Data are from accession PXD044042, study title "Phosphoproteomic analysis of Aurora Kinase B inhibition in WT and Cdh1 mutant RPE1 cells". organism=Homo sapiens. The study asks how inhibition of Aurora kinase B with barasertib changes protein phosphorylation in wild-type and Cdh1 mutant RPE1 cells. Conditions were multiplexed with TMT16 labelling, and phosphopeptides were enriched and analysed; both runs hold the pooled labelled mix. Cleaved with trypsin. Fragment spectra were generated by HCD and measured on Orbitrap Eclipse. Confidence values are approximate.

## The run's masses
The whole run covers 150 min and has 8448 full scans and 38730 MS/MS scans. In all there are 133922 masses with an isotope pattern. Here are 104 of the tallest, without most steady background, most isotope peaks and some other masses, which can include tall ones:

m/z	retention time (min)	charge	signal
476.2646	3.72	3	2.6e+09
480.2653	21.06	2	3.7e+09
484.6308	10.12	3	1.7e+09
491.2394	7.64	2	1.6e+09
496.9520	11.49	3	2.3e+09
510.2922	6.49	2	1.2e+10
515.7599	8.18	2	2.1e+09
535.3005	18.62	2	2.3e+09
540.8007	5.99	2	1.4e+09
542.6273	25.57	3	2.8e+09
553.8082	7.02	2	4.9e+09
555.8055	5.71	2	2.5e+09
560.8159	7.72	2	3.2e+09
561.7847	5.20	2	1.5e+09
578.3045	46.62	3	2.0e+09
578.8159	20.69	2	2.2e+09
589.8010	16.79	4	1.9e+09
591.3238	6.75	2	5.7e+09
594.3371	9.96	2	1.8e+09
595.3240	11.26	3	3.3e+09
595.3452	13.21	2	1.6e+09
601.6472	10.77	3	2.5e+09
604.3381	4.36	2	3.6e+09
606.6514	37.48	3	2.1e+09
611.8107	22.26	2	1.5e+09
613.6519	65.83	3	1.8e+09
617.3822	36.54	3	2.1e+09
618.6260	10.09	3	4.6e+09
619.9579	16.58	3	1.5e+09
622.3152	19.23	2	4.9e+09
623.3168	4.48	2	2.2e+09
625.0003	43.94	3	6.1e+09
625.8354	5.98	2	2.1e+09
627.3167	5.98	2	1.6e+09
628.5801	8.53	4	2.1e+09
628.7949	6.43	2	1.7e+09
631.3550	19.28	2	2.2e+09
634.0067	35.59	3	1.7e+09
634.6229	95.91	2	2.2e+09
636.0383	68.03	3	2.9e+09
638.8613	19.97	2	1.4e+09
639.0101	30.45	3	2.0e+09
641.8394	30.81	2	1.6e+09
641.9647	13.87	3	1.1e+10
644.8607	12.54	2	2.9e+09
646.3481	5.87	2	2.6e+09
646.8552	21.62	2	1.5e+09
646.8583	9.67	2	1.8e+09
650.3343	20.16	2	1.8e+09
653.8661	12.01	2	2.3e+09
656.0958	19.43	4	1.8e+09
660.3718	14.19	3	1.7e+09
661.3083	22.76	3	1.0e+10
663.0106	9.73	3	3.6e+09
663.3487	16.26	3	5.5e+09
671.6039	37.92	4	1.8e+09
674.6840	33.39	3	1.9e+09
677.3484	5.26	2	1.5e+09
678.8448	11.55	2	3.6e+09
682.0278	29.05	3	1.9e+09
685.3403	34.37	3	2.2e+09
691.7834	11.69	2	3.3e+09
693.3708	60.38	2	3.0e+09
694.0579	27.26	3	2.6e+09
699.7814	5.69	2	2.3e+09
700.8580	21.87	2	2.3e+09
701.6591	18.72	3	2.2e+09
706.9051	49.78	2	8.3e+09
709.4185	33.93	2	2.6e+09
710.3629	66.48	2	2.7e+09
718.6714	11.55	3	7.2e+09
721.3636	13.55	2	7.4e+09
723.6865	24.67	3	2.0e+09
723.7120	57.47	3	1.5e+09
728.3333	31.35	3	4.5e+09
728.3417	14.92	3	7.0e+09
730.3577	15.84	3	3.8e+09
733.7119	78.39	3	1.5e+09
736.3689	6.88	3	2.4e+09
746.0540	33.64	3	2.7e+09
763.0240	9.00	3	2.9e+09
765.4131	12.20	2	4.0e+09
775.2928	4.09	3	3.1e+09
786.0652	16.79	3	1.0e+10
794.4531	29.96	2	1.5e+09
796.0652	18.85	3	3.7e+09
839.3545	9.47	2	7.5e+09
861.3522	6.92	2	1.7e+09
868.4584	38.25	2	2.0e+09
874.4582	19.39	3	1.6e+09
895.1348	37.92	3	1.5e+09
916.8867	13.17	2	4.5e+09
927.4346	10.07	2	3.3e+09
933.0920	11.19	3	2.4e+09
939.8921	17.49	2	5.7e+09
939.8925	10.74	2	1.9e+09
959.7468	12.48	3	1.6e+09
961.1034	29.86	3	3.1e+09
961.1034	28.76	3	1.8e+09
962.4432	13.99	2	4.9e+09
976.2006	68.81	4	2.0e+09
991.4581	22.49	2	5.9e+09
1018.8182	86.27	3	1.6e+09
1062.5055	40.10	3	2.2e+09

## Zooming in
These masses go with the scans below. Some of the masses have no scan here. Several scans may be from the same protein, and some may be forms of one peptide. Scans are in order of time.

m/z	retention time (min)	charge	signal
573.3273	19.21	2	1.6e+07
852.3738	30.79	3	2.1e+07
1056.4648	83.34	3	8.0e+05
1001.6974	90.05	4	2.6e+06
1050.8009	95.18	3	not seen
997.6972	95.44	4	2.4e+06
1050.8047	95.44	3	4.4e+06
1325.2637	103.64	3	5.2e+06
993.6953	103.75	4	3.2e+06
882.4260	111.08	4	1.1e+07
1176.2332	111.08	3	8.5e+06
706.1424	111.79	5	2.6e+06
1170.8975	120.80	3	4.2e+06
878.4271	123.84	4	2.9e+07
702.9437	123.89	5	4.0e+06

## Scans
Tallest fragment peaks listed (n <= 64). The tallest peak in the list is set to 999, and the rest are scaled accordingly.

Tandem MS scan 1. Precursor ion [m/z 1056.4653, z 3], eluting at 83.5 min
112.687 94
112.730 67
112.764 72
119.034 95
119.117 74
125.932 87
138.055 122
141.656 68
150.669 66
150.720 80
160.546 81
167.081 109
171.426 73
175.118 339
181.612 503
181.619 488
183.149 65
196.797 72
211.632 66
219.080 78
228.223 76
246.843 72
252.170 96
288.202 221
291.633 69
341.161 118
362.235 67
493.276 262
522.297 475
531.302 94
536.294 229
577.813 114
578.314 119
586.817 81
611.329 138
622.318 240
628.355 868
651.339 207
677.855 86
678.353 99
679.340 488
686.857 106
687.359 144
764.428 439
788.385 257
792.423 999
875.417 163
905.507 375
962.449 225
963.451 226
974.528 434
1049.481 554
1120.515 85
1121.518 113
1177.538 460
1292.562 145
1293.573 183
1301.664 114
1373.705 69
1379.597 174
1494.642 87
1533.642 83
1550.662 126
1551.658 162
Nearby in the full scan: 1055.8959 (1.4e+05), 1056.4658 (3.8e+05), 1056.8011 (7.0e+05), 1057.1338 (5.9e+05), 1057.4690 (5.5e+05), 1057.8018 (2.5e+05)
Best hit: (tmtpro)-GMEGLIS(ph)PTEAM(ox)GNSN(deam)GASSSC(cam)PGWLR
Posterior probability: 0.90
Protein: Serine/threonine-protein kinase Nek9 (NEK9, Q8TD19)
Matched peaks: 175.12 is y1+, 288.20 is y2+, 531.30 is y4+, 628.36 is y5+, 788.39 is y6+, 875.42 is y7+, 962.45 is y8+, 1049.48 is y9+, 1120.52 is y10+, 1177.54 is y11+, 1292.56 is y12+, 1379.60 is y13+, 1550.66 is y15+, 362.24 is b1+, 493.28 is b2+, 622.32 is b3+, 679.34 is b4+, 792.42 is b5+, 905.51 is b6+, 611.33 is y5-NH3+, 1533.64 is y15-NH3+, 974.53 is b7-H3PO4+, 1301.66 is b10-H3PO4+, 764.43 is a5+, 219.08 is internal-AM(ox), 341.16 is internal-PGW, 963.45 is y8+ iso1, 1121.52 is y10+ iso1, 1293.57 is y12+ iso1, 1551.66 is y15+ iso1

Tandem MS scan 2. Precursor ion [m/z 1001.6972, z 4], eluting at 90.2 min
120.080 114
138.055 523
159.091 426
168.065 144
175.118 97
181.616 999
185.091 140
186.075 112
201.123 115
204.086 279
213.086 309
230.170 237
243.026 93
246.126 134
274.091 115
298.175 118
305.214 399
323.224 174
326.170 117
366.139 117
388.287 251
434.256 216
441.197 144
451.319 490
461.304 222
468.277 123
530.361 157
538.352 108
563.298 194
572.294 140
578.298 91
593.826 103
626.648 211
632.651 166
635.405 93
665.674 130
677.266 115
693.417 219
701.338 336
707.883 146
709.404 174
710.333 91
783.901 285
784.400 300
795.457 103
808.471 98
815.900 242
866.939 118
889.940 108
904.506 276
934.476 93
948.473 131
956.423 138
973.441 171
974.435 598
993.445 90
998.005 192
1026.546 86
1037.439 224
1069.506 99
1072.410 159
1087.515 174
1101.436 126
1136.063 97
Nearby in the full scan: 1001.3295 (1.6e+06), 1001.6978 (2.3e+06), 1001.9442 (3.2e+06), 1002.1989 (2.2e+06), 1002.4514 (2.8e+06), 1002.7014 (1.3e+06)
Best hit: (tmtpro)-EEM(ox)EM(ox)DPK(tmtpro)PDLDSDSWC(cam)LLGTDSC(cam)RPS(ph)L
Posterior probability: 0.50
Alternatives: (tmtpro)-EEM(ox)EM(ox)DPK(tmtpro)PDLDSDSWC(cam)LLGTDS(ph)C(cam)RPSL (0.40)
The doubt is over which residue is modified.
Protein: Serine/threonine-protein kinase Nek9 (NEK9, Q8TD19)
Matched peaks, taking the likeliest candidate: 1072.41 is y9+, 434.26 is b1+, 563.30 is b2+, 710.33 is b3+, 1101.44 is b6+, 815.90 is b8++, 201.12 is y2-H3PO4+, 298.18 is y3-H3PO4+, 701.34 is y6-H3PO4+, 974.44 is y9-H3PO4+, 1087.52 is y10-H3PO4+, 1037.44 is b6-CH4SO+, 326.17 is internal-PDL, 441.20 is internal-PDLD, 159.09 is imm W, 305.21 is tag ion

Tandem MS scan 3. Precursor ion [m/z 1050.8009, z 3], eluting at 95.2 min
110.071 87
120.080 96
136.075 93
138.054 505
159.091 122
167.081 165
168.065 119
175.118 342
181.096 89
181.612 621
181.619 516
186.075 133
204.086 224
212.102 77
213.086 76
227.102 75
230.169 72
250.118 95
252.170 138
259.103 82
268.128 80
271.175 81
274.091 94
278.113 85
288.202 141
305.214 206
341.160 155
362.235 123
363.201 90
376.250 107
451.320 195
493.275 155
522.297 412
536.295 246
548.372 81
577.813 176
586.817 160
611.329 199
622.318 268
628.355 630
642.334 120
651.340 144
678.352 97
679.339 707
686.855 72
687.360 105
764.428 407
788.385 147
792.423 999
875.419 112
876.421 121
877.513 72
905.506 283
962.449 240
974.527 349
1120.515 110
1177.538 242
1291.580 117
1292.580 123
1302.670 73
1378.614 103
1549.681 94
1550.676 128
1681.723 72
Relative to scan 1, the neutral mass is about 16.99 Da lighter. The peaks in common include that scan's y1+, y2+, y5+, y6+, y7+, y8+, y10+ and y11+.
Best hit: (tmtpro)-GMEGLIS(ph)PTEAMGNSNGASSSC(cam)PGWLR
Posterior probability: 0.98
Protein: Serine/threonine-protein kinase Nek9 (NEK9, Q8TD19)
Matched peaks: 175.12 is y1+, 288.20 is y2+, 628.36 is y5+, 788.39 is y6+, 875.42 is y7+, 962.45 is y8+, 1120.52 is y10+, 1177.54 is y11+, 1291.58 is y12+, 1378.61 is y13+, 1549.68 is y15+, 362.24 is b1+, 493.28 is b2+, 622.32 is b3+, 679.34 is b4+, 792.42 is b5+, 905.51 is b6+, 271.18 is y2-NH3+, 611.33 is y5-NH3+, 974.53 is b7-H3PO4+, 651.34 is a4+, 764.43 is a5+, 877.51 is a6+, 259.10 is internal-GNS, 341.16 is internal-PGW, 159.09 is imm W, 305.21 is tag ion, 876.42 is y7+ iso1, 1292.58 is y12+ iso1, 1550.68 is y15+ iso1

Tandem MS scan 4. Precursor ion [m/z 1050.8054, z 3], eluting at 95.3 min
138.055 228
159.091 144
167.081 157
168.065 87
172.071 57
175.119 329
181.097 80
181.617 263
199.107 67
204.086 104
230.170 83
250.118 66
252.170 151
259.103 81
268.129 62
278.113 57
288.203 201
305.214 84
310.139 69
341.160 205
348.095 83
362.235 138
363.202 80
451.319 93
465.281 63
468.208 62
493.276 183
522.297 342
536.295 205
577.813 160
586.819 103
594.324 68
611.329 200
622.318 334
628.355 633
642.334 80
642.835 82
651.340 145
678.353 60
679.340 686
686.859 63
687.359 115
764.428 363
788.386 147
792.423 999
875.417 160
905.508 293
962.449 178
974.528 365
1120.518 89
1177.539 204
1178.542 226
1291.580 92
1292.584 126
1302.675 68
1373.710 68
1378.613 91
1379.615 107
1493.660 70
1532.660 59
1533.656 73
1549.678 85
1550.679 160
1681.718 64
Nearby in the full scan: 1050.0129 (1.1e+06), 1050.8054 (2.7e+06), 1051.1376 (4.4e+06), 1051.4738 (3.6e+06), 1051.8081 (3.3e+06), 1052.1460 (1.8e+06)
The same precursor as scan 3 and at about the same time. Recurring here: scan 3's y6+, y7+, y8+, y10+, y11+, y12+, y13+ and y15+.
Best hit: (tmtpro)-GMEGLIS(ph)PTEAMGNSNGASSSC(cam)PGWLR
Posterior probability: 0.99
Protein: Serine/threonine-protein kinase Nek9 (NEK9, Q8TD19)
Matched peaks: 175.12 is y1+, 288.20 is y2+, 628.36 is y5+, 788.39 is y6+, 875.42 is y7+, 962.45 is y8+, 1120.52 is y10+, 1177.54 is y11+, 1291.58 is y12+, 1378.61 is y13+, 1549.68 is y15+, 362.24 is b1+, 493.28 is b2+, 622.32 is b3+, 679.34 is b4+, 792.42 is b5+, 905.51 is b6+, 611.33 is y5-NH3+, 1532.66 is y15-NH3+, 974.53 is b7-H3PO4+, 465.28 is a2+, 594.32 is a3+, 651.34 is a4+, 764.43 is a5+, 172.07 is internal-GN, 181.10 is internal-PT-H2O, 199.11 is internal-PT, 259.10 is internal-GNS, 341.16 is internal-PGW, 159.09 is imm W, 305.21 is tag ion, 1178.54 is y11+ iso1, 1292.58 is y12+ iso1, 1379.62 is y13+ iso1, 1533.66 is y15-NH3+ iso1

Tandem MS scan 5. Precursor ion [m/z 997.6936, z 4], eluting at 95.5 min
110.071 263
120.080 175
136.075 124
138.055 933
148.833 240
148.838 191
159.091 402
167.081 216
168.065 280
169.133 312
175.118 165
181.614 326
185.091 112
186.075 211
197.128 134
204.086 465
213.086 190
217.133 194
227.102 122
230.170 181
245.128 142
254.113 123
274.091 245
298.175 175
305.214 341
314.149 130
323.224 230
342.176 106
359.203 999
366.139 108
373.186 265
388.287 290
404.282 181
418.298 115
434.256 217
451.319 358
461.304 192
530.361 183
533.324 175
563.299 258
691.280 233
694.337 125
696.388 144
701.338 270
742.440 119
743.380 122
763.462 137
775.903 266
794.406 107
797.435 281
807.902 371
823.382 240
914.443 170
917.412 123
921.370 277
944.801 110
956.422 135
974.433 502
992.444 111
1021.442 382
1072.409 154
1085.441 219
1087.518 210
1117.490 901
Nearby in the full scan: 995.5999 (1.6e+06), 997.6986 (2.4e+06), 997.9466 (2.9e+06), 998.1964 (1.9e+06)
Best hit: (tmtpro)-EEMEM(ox)DPK(tmtpro)PDLDSDSWC(cam)LLGTDSC(cam)RPS(ph)L
Posterior probability: 0.55
Alternatives: (tmtpro)-EEMEM(ox)DPK(tmtpro)PDLDSDSWC(cam)LLGTDS(ph)C(cam)RPSL (0.30)
The doubt is over which residue is modified.
Protein: Serine/threonine-protein kinase Nek9 (NEK9, Q8TD19)
Matched peaks, taking the likeliest candidate: 1072.41 is y9+, 434.26 is b1+, 563.30 is b2+, 694.34 is b3+, 823.38 is b4+, 1085.44 is b6+, 807.90 is b8++, 298.18 is y3-H3PO4+, 701.34 is y6-H3PO4+, 917.41 is y8-H3PO4+, 974.43 is y9-H3PO4+, 1087.52 is y10-H3PO4+, 1021.44 is b6-CH4SO+, 742.44 is internal-DPK(tmtpro)P, 159.09 is imm W, 305.21 is tag ion

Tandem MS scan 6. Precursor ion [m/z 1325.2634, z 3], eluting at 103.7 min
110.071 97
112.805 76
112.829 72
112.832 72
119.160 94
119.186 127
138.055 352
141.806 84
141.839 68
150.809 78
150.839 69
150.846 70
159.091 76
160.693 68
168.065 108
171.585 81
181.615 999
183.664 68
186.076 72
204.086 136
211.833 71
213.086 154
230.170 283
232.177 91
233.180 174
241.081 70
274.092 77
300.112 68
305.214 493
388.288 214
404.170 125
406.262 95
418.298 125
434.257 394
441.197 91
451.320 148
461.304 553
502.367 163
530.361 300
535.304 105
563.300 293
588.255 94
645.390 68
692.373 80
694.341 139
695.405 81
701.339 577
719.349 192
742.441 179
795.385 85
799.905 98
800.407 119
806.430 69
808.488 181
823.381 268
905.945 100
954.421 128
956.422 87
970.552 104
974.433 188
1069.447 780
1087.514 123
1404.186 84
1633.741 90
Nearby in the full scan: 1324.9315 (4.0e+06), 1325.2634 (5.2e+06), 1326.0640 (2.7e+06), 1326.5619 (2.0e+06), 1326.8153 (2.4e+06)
Best hit: (tmtpro)-EEMEMDPK(tmtpro)PDLDSDSWC(cam)LLGT(ph)DSC(cam)RPSL with an M+2 precursor
Posterior probability: 0.30
Alternatives: (tmtpro)-EEMEMDPK(tmtpro)PDLDSDSWC(cam)LLGTDSC(cam)RPS(ph)L with an M+2 precursor (0.30); (tmtpro)-EEMEMDPK(tmtpro)PDLDSDSWC(cam)LLGTDS(ph)C(cam)RPSL with an M+2 precursor (0.25)
The doubt is over which residue is modified.
Protein: Serine/threonine-protein kinase Nek9 (NEK9, Q8TD19)
Matched peaks, taking the likeliest candidate: 719.35 is y6+, 434.26 is b1+, 563.30 is b2+, 694.34 is b3+, 823.38 is b4+, 954.42 is b5+, 1069.45 is b6+, 799.91 is b8++, 905.95 is b10++, 701.34 is y6-H2O+, 974.43 is y9-H3PO4+, 1087.51 is y10-H3PO4+, 1633.74 is y14-H3PO4+, 406.26 is a1+, 535.30 is a2+, 795.39 is a4+, 404.17 is internal-SC(cam)R, 441.20 is internal-PDLD, 645.39 is internal-DPK(tmtpro), 742.44 is internal-DPK(tmtpro)P, 970.55 is internal-PK(tmtpro)PDLD, 159.09 is imm W, 305.21 is tag ion, 800.41 is b8++ iso1

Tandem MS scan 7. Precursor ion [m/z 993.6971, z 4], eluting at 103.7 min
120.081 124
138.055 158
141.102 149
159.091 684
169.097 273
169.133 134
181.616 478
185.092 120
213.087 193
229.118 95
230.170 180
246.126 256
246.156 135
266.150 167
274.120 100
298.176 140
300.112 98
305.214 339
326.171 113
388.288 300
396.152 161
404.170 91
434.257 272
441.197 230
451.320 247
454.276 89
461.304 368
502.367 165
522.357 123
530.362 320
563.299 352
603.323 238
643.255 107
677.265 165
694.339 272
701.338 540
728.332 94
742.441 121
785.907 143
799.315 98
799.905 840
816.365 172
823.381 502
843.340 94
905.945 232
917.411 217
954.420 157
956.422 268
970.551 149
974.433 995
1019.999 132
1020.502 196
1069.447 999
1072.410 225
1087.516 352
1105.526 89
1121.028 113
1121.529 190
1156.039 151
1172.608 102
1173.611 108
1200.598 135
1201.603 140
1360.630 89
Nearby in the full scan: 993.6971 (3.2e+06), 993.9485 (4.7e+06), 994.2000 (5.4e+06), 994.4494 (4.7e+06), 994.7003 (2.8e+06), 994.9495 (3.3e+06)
Best hit: (tmtpro)-EEMEMDPK(tmtpro)PDLDSDSWC(cam)LLGTDSC(cam)RPS(ph)L
Posterior probability: 0.95
Protein: Serine/threonine-protein kinase Nek9 (NEK9, Q8TD19)
Matched peaks: 396.15 is y3+, 799.32 is y6+, 1072.41 is y9+, 434.26 is b1+, 563.30 is b2+, 694.34 is b3+, 823.38 is b4+, 954.42 is b5+, 1069.45 is b6+, 799.91 is b8++, 905.95 is b10++, 1020.00 is b12++, 1121.03 is b14++, 298.18 is y3-H3PO4+, 454.28 is y4-H3PO4+, 701.34 is y6-H3PO4+, 816.37 is y7-H3PO4+, 917.41 is y8-H3PO4+, 974.43 is y9-H3PO4+, 1087.52 is y10-H3PO4+, 1200.60 is y11-H3PO4+, 1360.63 is y12-H3PO4+, 1156.04 is b15-NH3++, 185.09 is internal-DP-CO, 213.09 is internal-DP, 229.12 is internal-DL, 274.12 is internal-SW, 326.17 is internal-PDL, 404.17 is internal-SC(cam)R, 441.20 is internal-PDLD, 502.37 is internal-PK(tmtpro)-CO, 530.36 is internal-PK(tmtpro), 643.26 is internal-PDLDSD, 742.44 is internal-DPK(tmtpro)P, 970.55 is internal-PK(tmtpro)PDLD, 159.09 is imm W, 305.21 is tag ion, 1020.50 is b12++ iso1, 1121.53 is b14++ iso1, 1201.60 is y11-H3PO4+ iso1

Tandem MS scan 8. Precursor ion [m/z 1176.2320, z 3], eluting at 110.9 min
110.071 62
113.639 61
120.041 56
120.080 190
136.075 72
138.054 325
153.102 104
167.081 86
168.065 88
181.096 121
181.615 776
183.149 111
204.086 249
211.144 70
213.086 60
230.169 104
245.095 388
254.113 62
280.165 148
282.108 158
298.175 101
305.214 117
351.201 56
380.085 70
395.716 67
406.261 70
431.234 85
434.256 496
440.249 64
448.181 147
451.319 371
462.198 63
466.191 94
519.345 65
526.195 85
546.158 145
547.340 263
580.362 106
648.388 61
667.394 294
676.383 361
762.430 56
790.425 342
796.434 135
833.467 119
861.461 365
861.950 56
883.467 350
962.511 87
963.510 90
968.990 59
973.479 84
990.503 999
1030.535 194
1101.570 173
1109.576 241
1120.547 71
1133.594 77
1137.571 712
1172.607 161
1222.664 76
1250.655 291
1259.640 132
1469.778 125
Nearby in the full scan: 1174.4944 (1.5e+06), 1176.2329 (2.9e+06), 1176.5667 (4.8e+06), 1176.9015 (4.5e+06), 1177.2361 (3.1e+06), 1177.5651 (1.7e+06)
Best hit: (tmtpro)-ELENAEFIPM(ox)PDS(ph)PSPLSAAFSESEK(tmtpro)
Posterior probability: 0.50
Alternatives: (tmtpro)-ELENAEFIPM(ox)PDSPS(ph)PLSAAFSESEK(tmtpro) (0.45)
The doubt is over which residue is modified.
Protein: Serine/threonine-protein kinase Nek9 (NEK9, Q8TD19)
Matched peaks, taking the likeliest candidate: 451.32 is y1+, 580.36 is y2+, 667.39 is y3+, 796.43 is y4+, 883.47 is y5+, 1030.54 is y6+, 1101.57 is y7+, 1172.61 is y8+, 1259.64 is y9+, 1469.78 is y11+, 434.26 is b1+, 547.34 is b2+, 676.38 is b3+, 790.43 is b4+, 861.46 is b5+, 990.50 is b6+, 1137.57 is b7+, 1250.66 is b8+, 861.95 is y14-H3PO4++, 973.48 is b6-NH3+, 1120.55 is b7-NH3+, 406.26 is a1+, 519.35 is a2+, 648.39 is a3+, 762.43 is a4+, 833.47 is a5+, 962.51 is a6+, 1109.58 is a7+, 1222.66 is a8+, 183.15 is internal-IP-CO, 211.14 is internal-IP, 213.09 is internal-PD, 245.10 is internal-PM(ox), 280.17 is internal-SPL-H2O, 298.18 is internal-SPL, 380.09 is internal-PDS(ph), 440.25 is internal-PLSAA, 462.20 is internal-NAEF, 120.08 is imm F, 305.21 is tag ion, 963.51 is a6+ iso1

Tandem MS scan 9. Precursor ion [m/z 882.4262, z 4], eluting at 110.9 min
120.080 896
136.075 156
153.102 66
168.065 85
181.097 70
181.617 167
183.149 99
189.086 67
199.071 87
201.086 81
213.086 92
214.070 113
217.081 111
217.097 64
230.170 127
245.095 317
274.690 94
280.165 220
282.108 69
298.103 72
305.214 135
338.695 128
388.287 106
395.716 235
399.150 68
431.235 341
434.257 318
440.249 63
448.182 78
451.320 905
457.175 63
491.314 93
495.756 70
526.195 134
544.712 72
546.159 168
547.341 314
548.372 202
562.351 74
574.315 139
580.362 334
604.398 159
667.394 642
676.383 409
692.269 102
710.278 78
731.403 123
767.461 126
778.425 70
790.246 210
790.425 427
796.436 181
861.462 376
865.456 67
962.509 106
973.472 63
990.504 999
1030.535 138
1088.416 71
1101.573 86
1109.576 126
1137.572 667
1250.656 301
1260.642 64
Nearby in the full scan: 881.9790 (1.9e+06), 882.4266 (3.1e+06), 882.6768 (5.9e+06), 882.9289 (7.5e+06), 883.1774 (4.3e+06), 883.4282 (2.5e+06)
Best hit: (tmtpro)-ELENAEFIPM(ox)PDS(ph)PSPLSAAFSESEK(tmtpro)
Posterior probability: 0.50
Alternatives: (tmtpro)-ELENAEFIPM(ox)PDSPS(ph)PLSAAFSESEK(tmtpro) (0.45); (tmtpro)-ELENAEFIPM(ox)PDSPSPLS(ph)AAFSESEK(tmtpro) (0.05)
The doubt is over which residue is modified.
Protein: Serine/threonine-protein kinase Nek9 (NEK9, Q8TD19)
Matched peaks, taking the likeliest candidate: 451.32 is y1+, 580.36 is y2+, 667.39 is y3+, 796.44 is y4+, 1030.54 is y6+, 1101.57 is y7+, 434.26 is b1+, 547.34 is b2+, 676.38 is b3+, 790.43 is b4+, 861.46 is b5+, 990.50 is b6+, 1137.57 is b7+, 1250.66 is b8+, 562.35 is y2-H2O+, 778.43 is y4-H2O+, 865.46 is y5-H2O+, 973.47 is b6-NH3+, 962.51 is a6+, 1109.58 is a7+, 189.09 is internal-SE-CO, 199.07 is internal-SE-H2O, 201.09 is internal-AE, 213.09 is internal-PD, 217.08 is internal-SE, 245.10 is internal-PM(ox), 440.25 is internal-PLSAA, 457.18 is internal-PM(ox)PD, 120.08 is imm F, 305.21 is tag ion

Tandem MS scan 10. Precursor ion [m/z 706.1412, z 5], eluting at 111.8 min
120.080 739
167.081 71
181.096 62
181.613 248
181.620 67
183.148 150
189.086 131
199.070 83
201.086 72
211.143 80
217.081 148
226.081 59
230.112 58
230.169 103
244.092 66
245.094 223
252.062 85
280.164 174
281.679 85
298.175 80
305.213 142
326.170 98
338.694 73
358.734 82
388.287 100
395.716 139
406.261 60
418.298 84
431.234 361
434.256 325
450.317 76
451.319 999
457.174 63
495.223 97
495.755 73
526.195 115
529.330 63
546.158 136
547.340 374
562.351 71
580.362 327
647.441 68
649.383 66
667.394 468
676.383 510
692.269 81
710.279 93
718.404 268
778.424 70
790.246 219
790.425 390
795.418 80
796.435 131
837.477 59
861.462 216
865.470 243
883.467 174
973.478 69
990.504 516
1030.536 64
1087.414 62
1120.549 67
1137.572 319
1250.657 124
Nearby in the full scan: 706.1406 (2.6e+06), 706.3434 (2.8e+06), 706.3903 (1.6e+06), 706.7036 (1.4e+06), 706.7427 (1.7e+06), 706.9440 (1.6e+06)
Best hit: (tmtpro)-ELENAEFIPM(ox)PDS(ph)PSPLSAAFSESEK(tmtpro)
Posterior probability: 0.45
Alternatives: (tmtpro)-ELENAEFIPM(ox)PDSPS(ph)PLSAAFSESEK(tmtpro) (0.40); (tmtpro)-ELENAEFIPM(ox)PDSPSPLS(ph)AAFSESEK(tmtpro) (0.10)
The doubt is over which residue is modified.
Protein: Serine/threonine-protein kinase Nek9 (NEK9, Q8TD19)
Matched peaks, taking the likeliest candidate: 451.32 is y1+, 580.36 is y2+, 667.39 is y3+, 796.44 is y4+, 883.47 is y5+, 1030.54 is y6+, 434.26 is b1+, 547.34 is b2+, 676.38 is b3+, 790.43 is b4+, 861.46 is b5+, 990.50 is b6+, 1137.57 is b7+, 1250.66 is b8+, 562.35 is y2-H2O+, 281.68 is y2-H2O++, 649.38 is y3-H2O+, 778.42 is y4-H2O+, 529.33 is b2-H2O+, 973.48 is b6-NH3+, 1120.55 is b7-NH3+, 406.26 is a1+, 183.15 is internal-IP-CO, 189.09 is internal-SE-CO, 199.07 is internal-SE-H2O, 201.09 is internal-AE, 211.14 is internal-IP, 217.08 is internal-SE, 226.08 is internal-EN-H2O, 230.11 is internal-SAA, 244.09 is internal-EN, 245.09 is internal-PM(ox), 280.16 is internal-SPL-H2O, 298.18 is internal-SPL, 457.17 is internal-PM(ox)PD, 120.08 is imm F, 305.21 is tag ion

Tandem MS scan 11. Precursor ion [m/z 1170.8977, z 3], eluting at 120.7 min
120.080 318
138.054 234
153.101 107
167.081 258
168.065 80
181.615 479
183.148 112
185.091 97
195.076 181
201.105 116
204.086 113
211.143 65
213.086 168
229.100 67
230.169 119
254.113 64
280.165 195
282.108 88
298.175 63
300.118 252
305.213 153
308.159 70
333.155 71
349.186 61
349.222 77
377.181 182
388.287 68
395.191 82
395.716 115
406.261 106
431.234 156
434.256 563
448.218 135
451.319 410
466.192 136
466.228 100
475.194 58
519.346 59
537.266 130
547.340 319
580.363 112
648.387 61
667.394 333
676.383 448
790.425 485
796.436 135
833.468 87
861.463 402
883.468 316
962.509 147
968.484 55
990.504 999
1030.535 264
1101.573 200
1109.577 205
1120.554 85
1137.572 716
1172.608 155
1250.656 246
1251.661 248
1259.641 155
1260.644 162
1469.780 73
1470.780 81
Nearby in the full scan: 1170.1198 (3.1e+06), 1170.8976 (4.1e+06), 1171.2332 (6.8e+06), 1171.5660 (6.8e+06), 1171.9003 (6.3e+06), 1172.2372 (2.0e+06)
Best hit: (tmtpro)-ELENAEFIPMPDS(ph)PSPLSAAFSESEK(tmtpro)
Posterior probability: 0.55
Alternatives: (tmtpro)-ELENAEFIPMPDSPS(ph)PLSAAFSESEK(tmtpro) (0.45)
The doubt is over which residue is modified.
Protein: Serine/threonine-protein kinase Nek9 (NEK9, Q8TD19)
Matched peaks, taking the likeliest candidate: 451.32 is y1+, 580.36 is y2+, 667.39 is y3+, 796.44 is y4+, 883.47 is y5+, 1030.54 is y6+, 1101.57 is y7+, 1172.61 is y8+, 1259.64 is y9+, 1469.78 is y11+, 434.26 is b1+, 547.34 is b2+, 676.38 is b3+, 790.43 is b4+, 861.46 is b5+, 990.50 is b6+, 1137.57 is b7+, 1250.66 is b8+, 1120.55 is b7-NH3+, 406.26 is a1+, 519.35 is a2+, 648.39 is a3+, 833.47 is a5+, 962.51 is a6+, 1109.58 is a7+, 167.08 is internal-PS-H2O, 183.15 is internal-IP-CO, 185.09 is internal-PS, 201.11 is internal-PM-CO, 211.14 is internal-IP, 213.09 is internal-PD, 229.10 is internal-PM, 280.17 is internal-SPL-H2O, 298.18 is internal-SPL, 377.18 is internal-SAAF, 120.08 is imm F, 305.21 is tag ion, 1251.66 is b8+ iso1, 1260.64 is y9+ iso1, 1470.78 is y11+ iso1

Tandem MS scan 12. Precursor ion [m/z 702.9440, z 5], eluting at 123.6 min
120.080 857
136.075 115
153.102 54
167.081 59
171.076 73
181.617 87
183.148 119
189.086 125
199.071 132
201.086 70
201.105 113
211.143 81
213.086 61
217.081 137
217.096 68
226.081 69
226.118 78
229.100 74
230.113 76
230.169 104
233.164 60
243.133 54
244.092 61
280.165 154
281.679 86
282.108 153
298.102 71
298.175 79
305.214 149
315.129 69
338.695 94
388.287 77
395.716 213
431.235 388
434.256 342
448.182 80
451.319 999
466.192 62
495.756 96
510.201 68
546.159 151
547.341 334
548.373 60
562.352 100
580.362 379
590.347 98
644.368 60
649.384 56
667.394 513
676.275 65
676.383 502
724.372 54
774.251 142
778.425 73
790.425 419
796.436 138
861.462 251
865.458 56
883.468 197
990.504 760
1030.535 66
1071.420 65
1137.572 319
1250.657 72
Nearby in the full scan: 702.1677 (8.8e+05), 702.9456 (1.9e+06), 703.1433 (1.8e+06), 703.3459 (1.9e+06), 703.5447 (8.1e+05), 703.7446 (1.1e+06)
Best hit: (tmtpro)-ELENAEFIPMPDS(ph)PSPLSAAFSESEK(tmtpro)
Posterior probability: 0.45
Alternatives: (tmtpro)-ELENAEFIPMPDSPS(ph)PLSAAFSESEK(tmtpro) (0.40); (tmtpro)-ELENAEFIPMPDSPSPLS(ph)AAFSESEK(tmtpro) (0.10)
The doubt is over which residue is modified.
Protein: Serine/threonine-protein kinase Nek9 (NEK9, Q8TD19)
Matched peaks, taking the likeliest candidate: 451.32 is y1+, 580.36 is y2+, 667.39 is y3+, 796.44 is y4+, 883.47 is y5+, 1030.54 is y6+, 434.26 is b1+, 547.34 is b2+, 676.38 is b3+, 790.43 is b4+, 861.46 is b5+, 990.50 is b6+, 1137.57 is b7+, 1250.66 is b8+, 562.35 is y2-H2O+, 281.68 is y2-H2O++, 649.38 is y3-H2O+, 778.43 is y4-H2O+, 865.46 is y5-H2O+, 183.15 is internal-IP-CO, 189.09 is internal-SE-CO, 199.07 is internal-SE-H2O, 201.09 is internal-AE, 201.11 is internal-PM-CO, 211.14 is internal-IP, 213.09 is internal-PD, 217.08 is internal-SE, 226.08 is internal-EN-H2O, 229.10 is internal-PM, 230.11 is internal-SAA, 243.13 is internal-LE, 244.09 is internal-EN, 280.17 is internal-SPL-H2O, 298.18 is internal-SPL, 315.13 is internal-ENA, 120.08 is imm F, 305.21 is tag ion

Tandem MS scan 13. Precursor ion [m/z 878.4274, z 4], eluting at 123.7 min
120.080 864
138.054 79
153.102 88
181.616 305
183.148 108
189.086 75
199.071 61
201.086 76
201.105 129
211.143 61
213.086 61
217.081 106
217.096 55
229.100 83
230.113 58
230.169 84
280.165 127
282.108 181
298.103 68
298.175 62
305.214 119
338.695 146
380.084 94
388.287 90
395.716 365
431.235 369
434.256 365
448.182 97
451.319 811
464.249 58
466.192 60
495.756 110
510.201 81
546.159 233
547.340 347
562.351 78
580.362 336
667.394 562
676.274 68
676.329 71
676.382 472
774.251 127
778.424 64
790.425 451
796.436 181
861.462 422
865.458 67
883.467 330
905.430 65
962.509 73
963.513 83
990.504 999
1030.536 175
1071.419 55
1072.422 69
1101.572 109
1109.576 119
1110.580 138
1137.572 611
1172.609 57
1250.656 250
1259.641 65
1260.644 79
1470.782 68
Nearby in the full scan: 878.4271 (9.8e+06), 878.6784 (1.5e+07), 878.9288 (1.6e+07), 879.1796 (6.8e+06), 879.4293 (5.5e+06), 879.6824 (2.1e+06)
Best hit: (tmtpro)-ELENAEFIPMPDS(ph)PSPLSAAFSESEK(tmtpro)
Posterior probability: 0.50
Alternatives: (tmtpro)-ELENAEFIPMPDSPS(ph)PLSAAFSESEK(tmtpro) (0.45)
The doubt is over which residue is modified.
Protein: Serine/threonine-protein kinase Nek9 (NEK9, Q8TD19)
Matched peaks, taking the likeliest candidate: 451.32 is y1+, 580.36 is y2+, 667.39 is y3+, 796.44 is y4+, 883.47 is y5+, 1030.54 is y6+, 1101.57 is y7+, 1172.61 is y8+, 1259.64 is y9+, 434.26 is b1+, 547.34 is b2+, 676.38 is b3+, 790.43 is b4+, 861.46 is b5+, 990.50 is b6+, 1137.57 is b7+, 1250.66 is b8+, 562.35 is y2-H2O+, 778.42 is y4-H2O+, 865.46 is y5-H2O+, 962.51 is a6+, 1109.58 is a7+, 183.15 is internal-IP-CO, 189.09 is internal-SE-CO, 199.07 is internal-SE-H2O, 201.09 is internal-AE, 201.11 is internal-PM-CO, 211.14 is internal-IP, 213.09 is internal-PD, 217.08 is internal-SE, 229.10 is internal-PM, 230.11 is internal-SAA, 280.17 is internal-SPL-H2O, 298.18 is internal-SPL, 380.08 is internal-PDS(ph), 120.08 is imm F, 305.21 is tag ion, 963.51 is a6+ iso1, 1110.58 is a7+ iso1, 1260.64 is y9+ iso1

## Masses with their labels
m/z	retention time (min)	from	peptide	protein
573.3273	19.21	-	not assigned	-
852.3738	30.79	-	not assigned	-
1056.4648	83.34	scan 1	(tmtpro)-GMEGLIS(ph)PTEAM(ox)GNSN(deam)GASSSC(cam)PGWLR	NEK9
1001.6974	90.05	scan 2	(tmtpro)-EEM(ox)EM(ox)DPK(tmtpro)PDLDSDSWC(cam)LLGTDSC(cam)RPS(ph)L (site uncertain)	NEK9
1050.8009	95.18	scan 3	(tmtpro)-GMEGLIS(ph)PTEAMGNSNGASSSC(cam)PGWLR	NEK9
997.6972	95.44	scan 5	(tmtpro)-EEMEM(ox)DPK(tmtpro)PDLDSDSWC(cam)LLGTDSC(cam)RPS(ph)L (site uncertain)	NEK9
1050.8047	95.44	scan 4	(tmtpro)-GMEGLIS(ph)PTEAMGNSNGASSSC(cam)PGWLR	NEK9
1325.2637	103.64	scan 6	(tmtpro)-EEMEMDPK(tmtpro)PDLDSDSWC(cam)LLGT(ph)DSC(cam)RPSL with an M+2 precursor (site uncertain)	NEK9
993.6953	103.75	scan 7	(tmtpro)-EEMEMDPK(tmtpro)PDLDSDSWC(cam)LLGTDSC(cam)RPS(ph)L	NEK9
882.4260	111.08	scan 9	(tmtpro)-ELENAEFIPM(ox)PDS(ph)PSPLSAAFSESEK(tmtpro) (site uncertain)	NEK9
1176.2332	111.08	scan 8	(tmtpro)-ELENAEFIPM(ox)PDS(ph)PSPLSAAFSESEK(tmtpro) (site uncertain)	NEK9
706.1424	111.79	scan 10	(tmtpro)-ELENAEFIPM(ox)PDS(ph)PSPLSAAFSESEK(tmtpro) (site uncertain)	NEK9
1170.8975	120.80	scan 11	(tmtpro)-ELENAEFIPMPDS(ph)PSPLSAAFSESEK(tmtpro) (site uncertain)	NEK9
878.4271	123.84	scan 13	(tmtpro)-ELENAEFIPMPDS(ph)PSPLSAAFSESEK(tmtpro) (site uncertain)	NEK9
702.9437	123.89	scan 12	(tmtpro)-ELENAEFIPMPDS(ph)PSPLSAAFSESEK(tmtpro) (site uncertain)	NEK9

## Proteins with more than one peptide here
- Scans 1, 2, 3, 4, 5, 6, 7, 8, 9, 10, 11, 12 and 13: 3 peptides of Serine/threonine-protein kinase Nek9 (NEK9, Q8TD19). These scans cover residues 787-813, 815-840 and 952-979 of its 979 residues.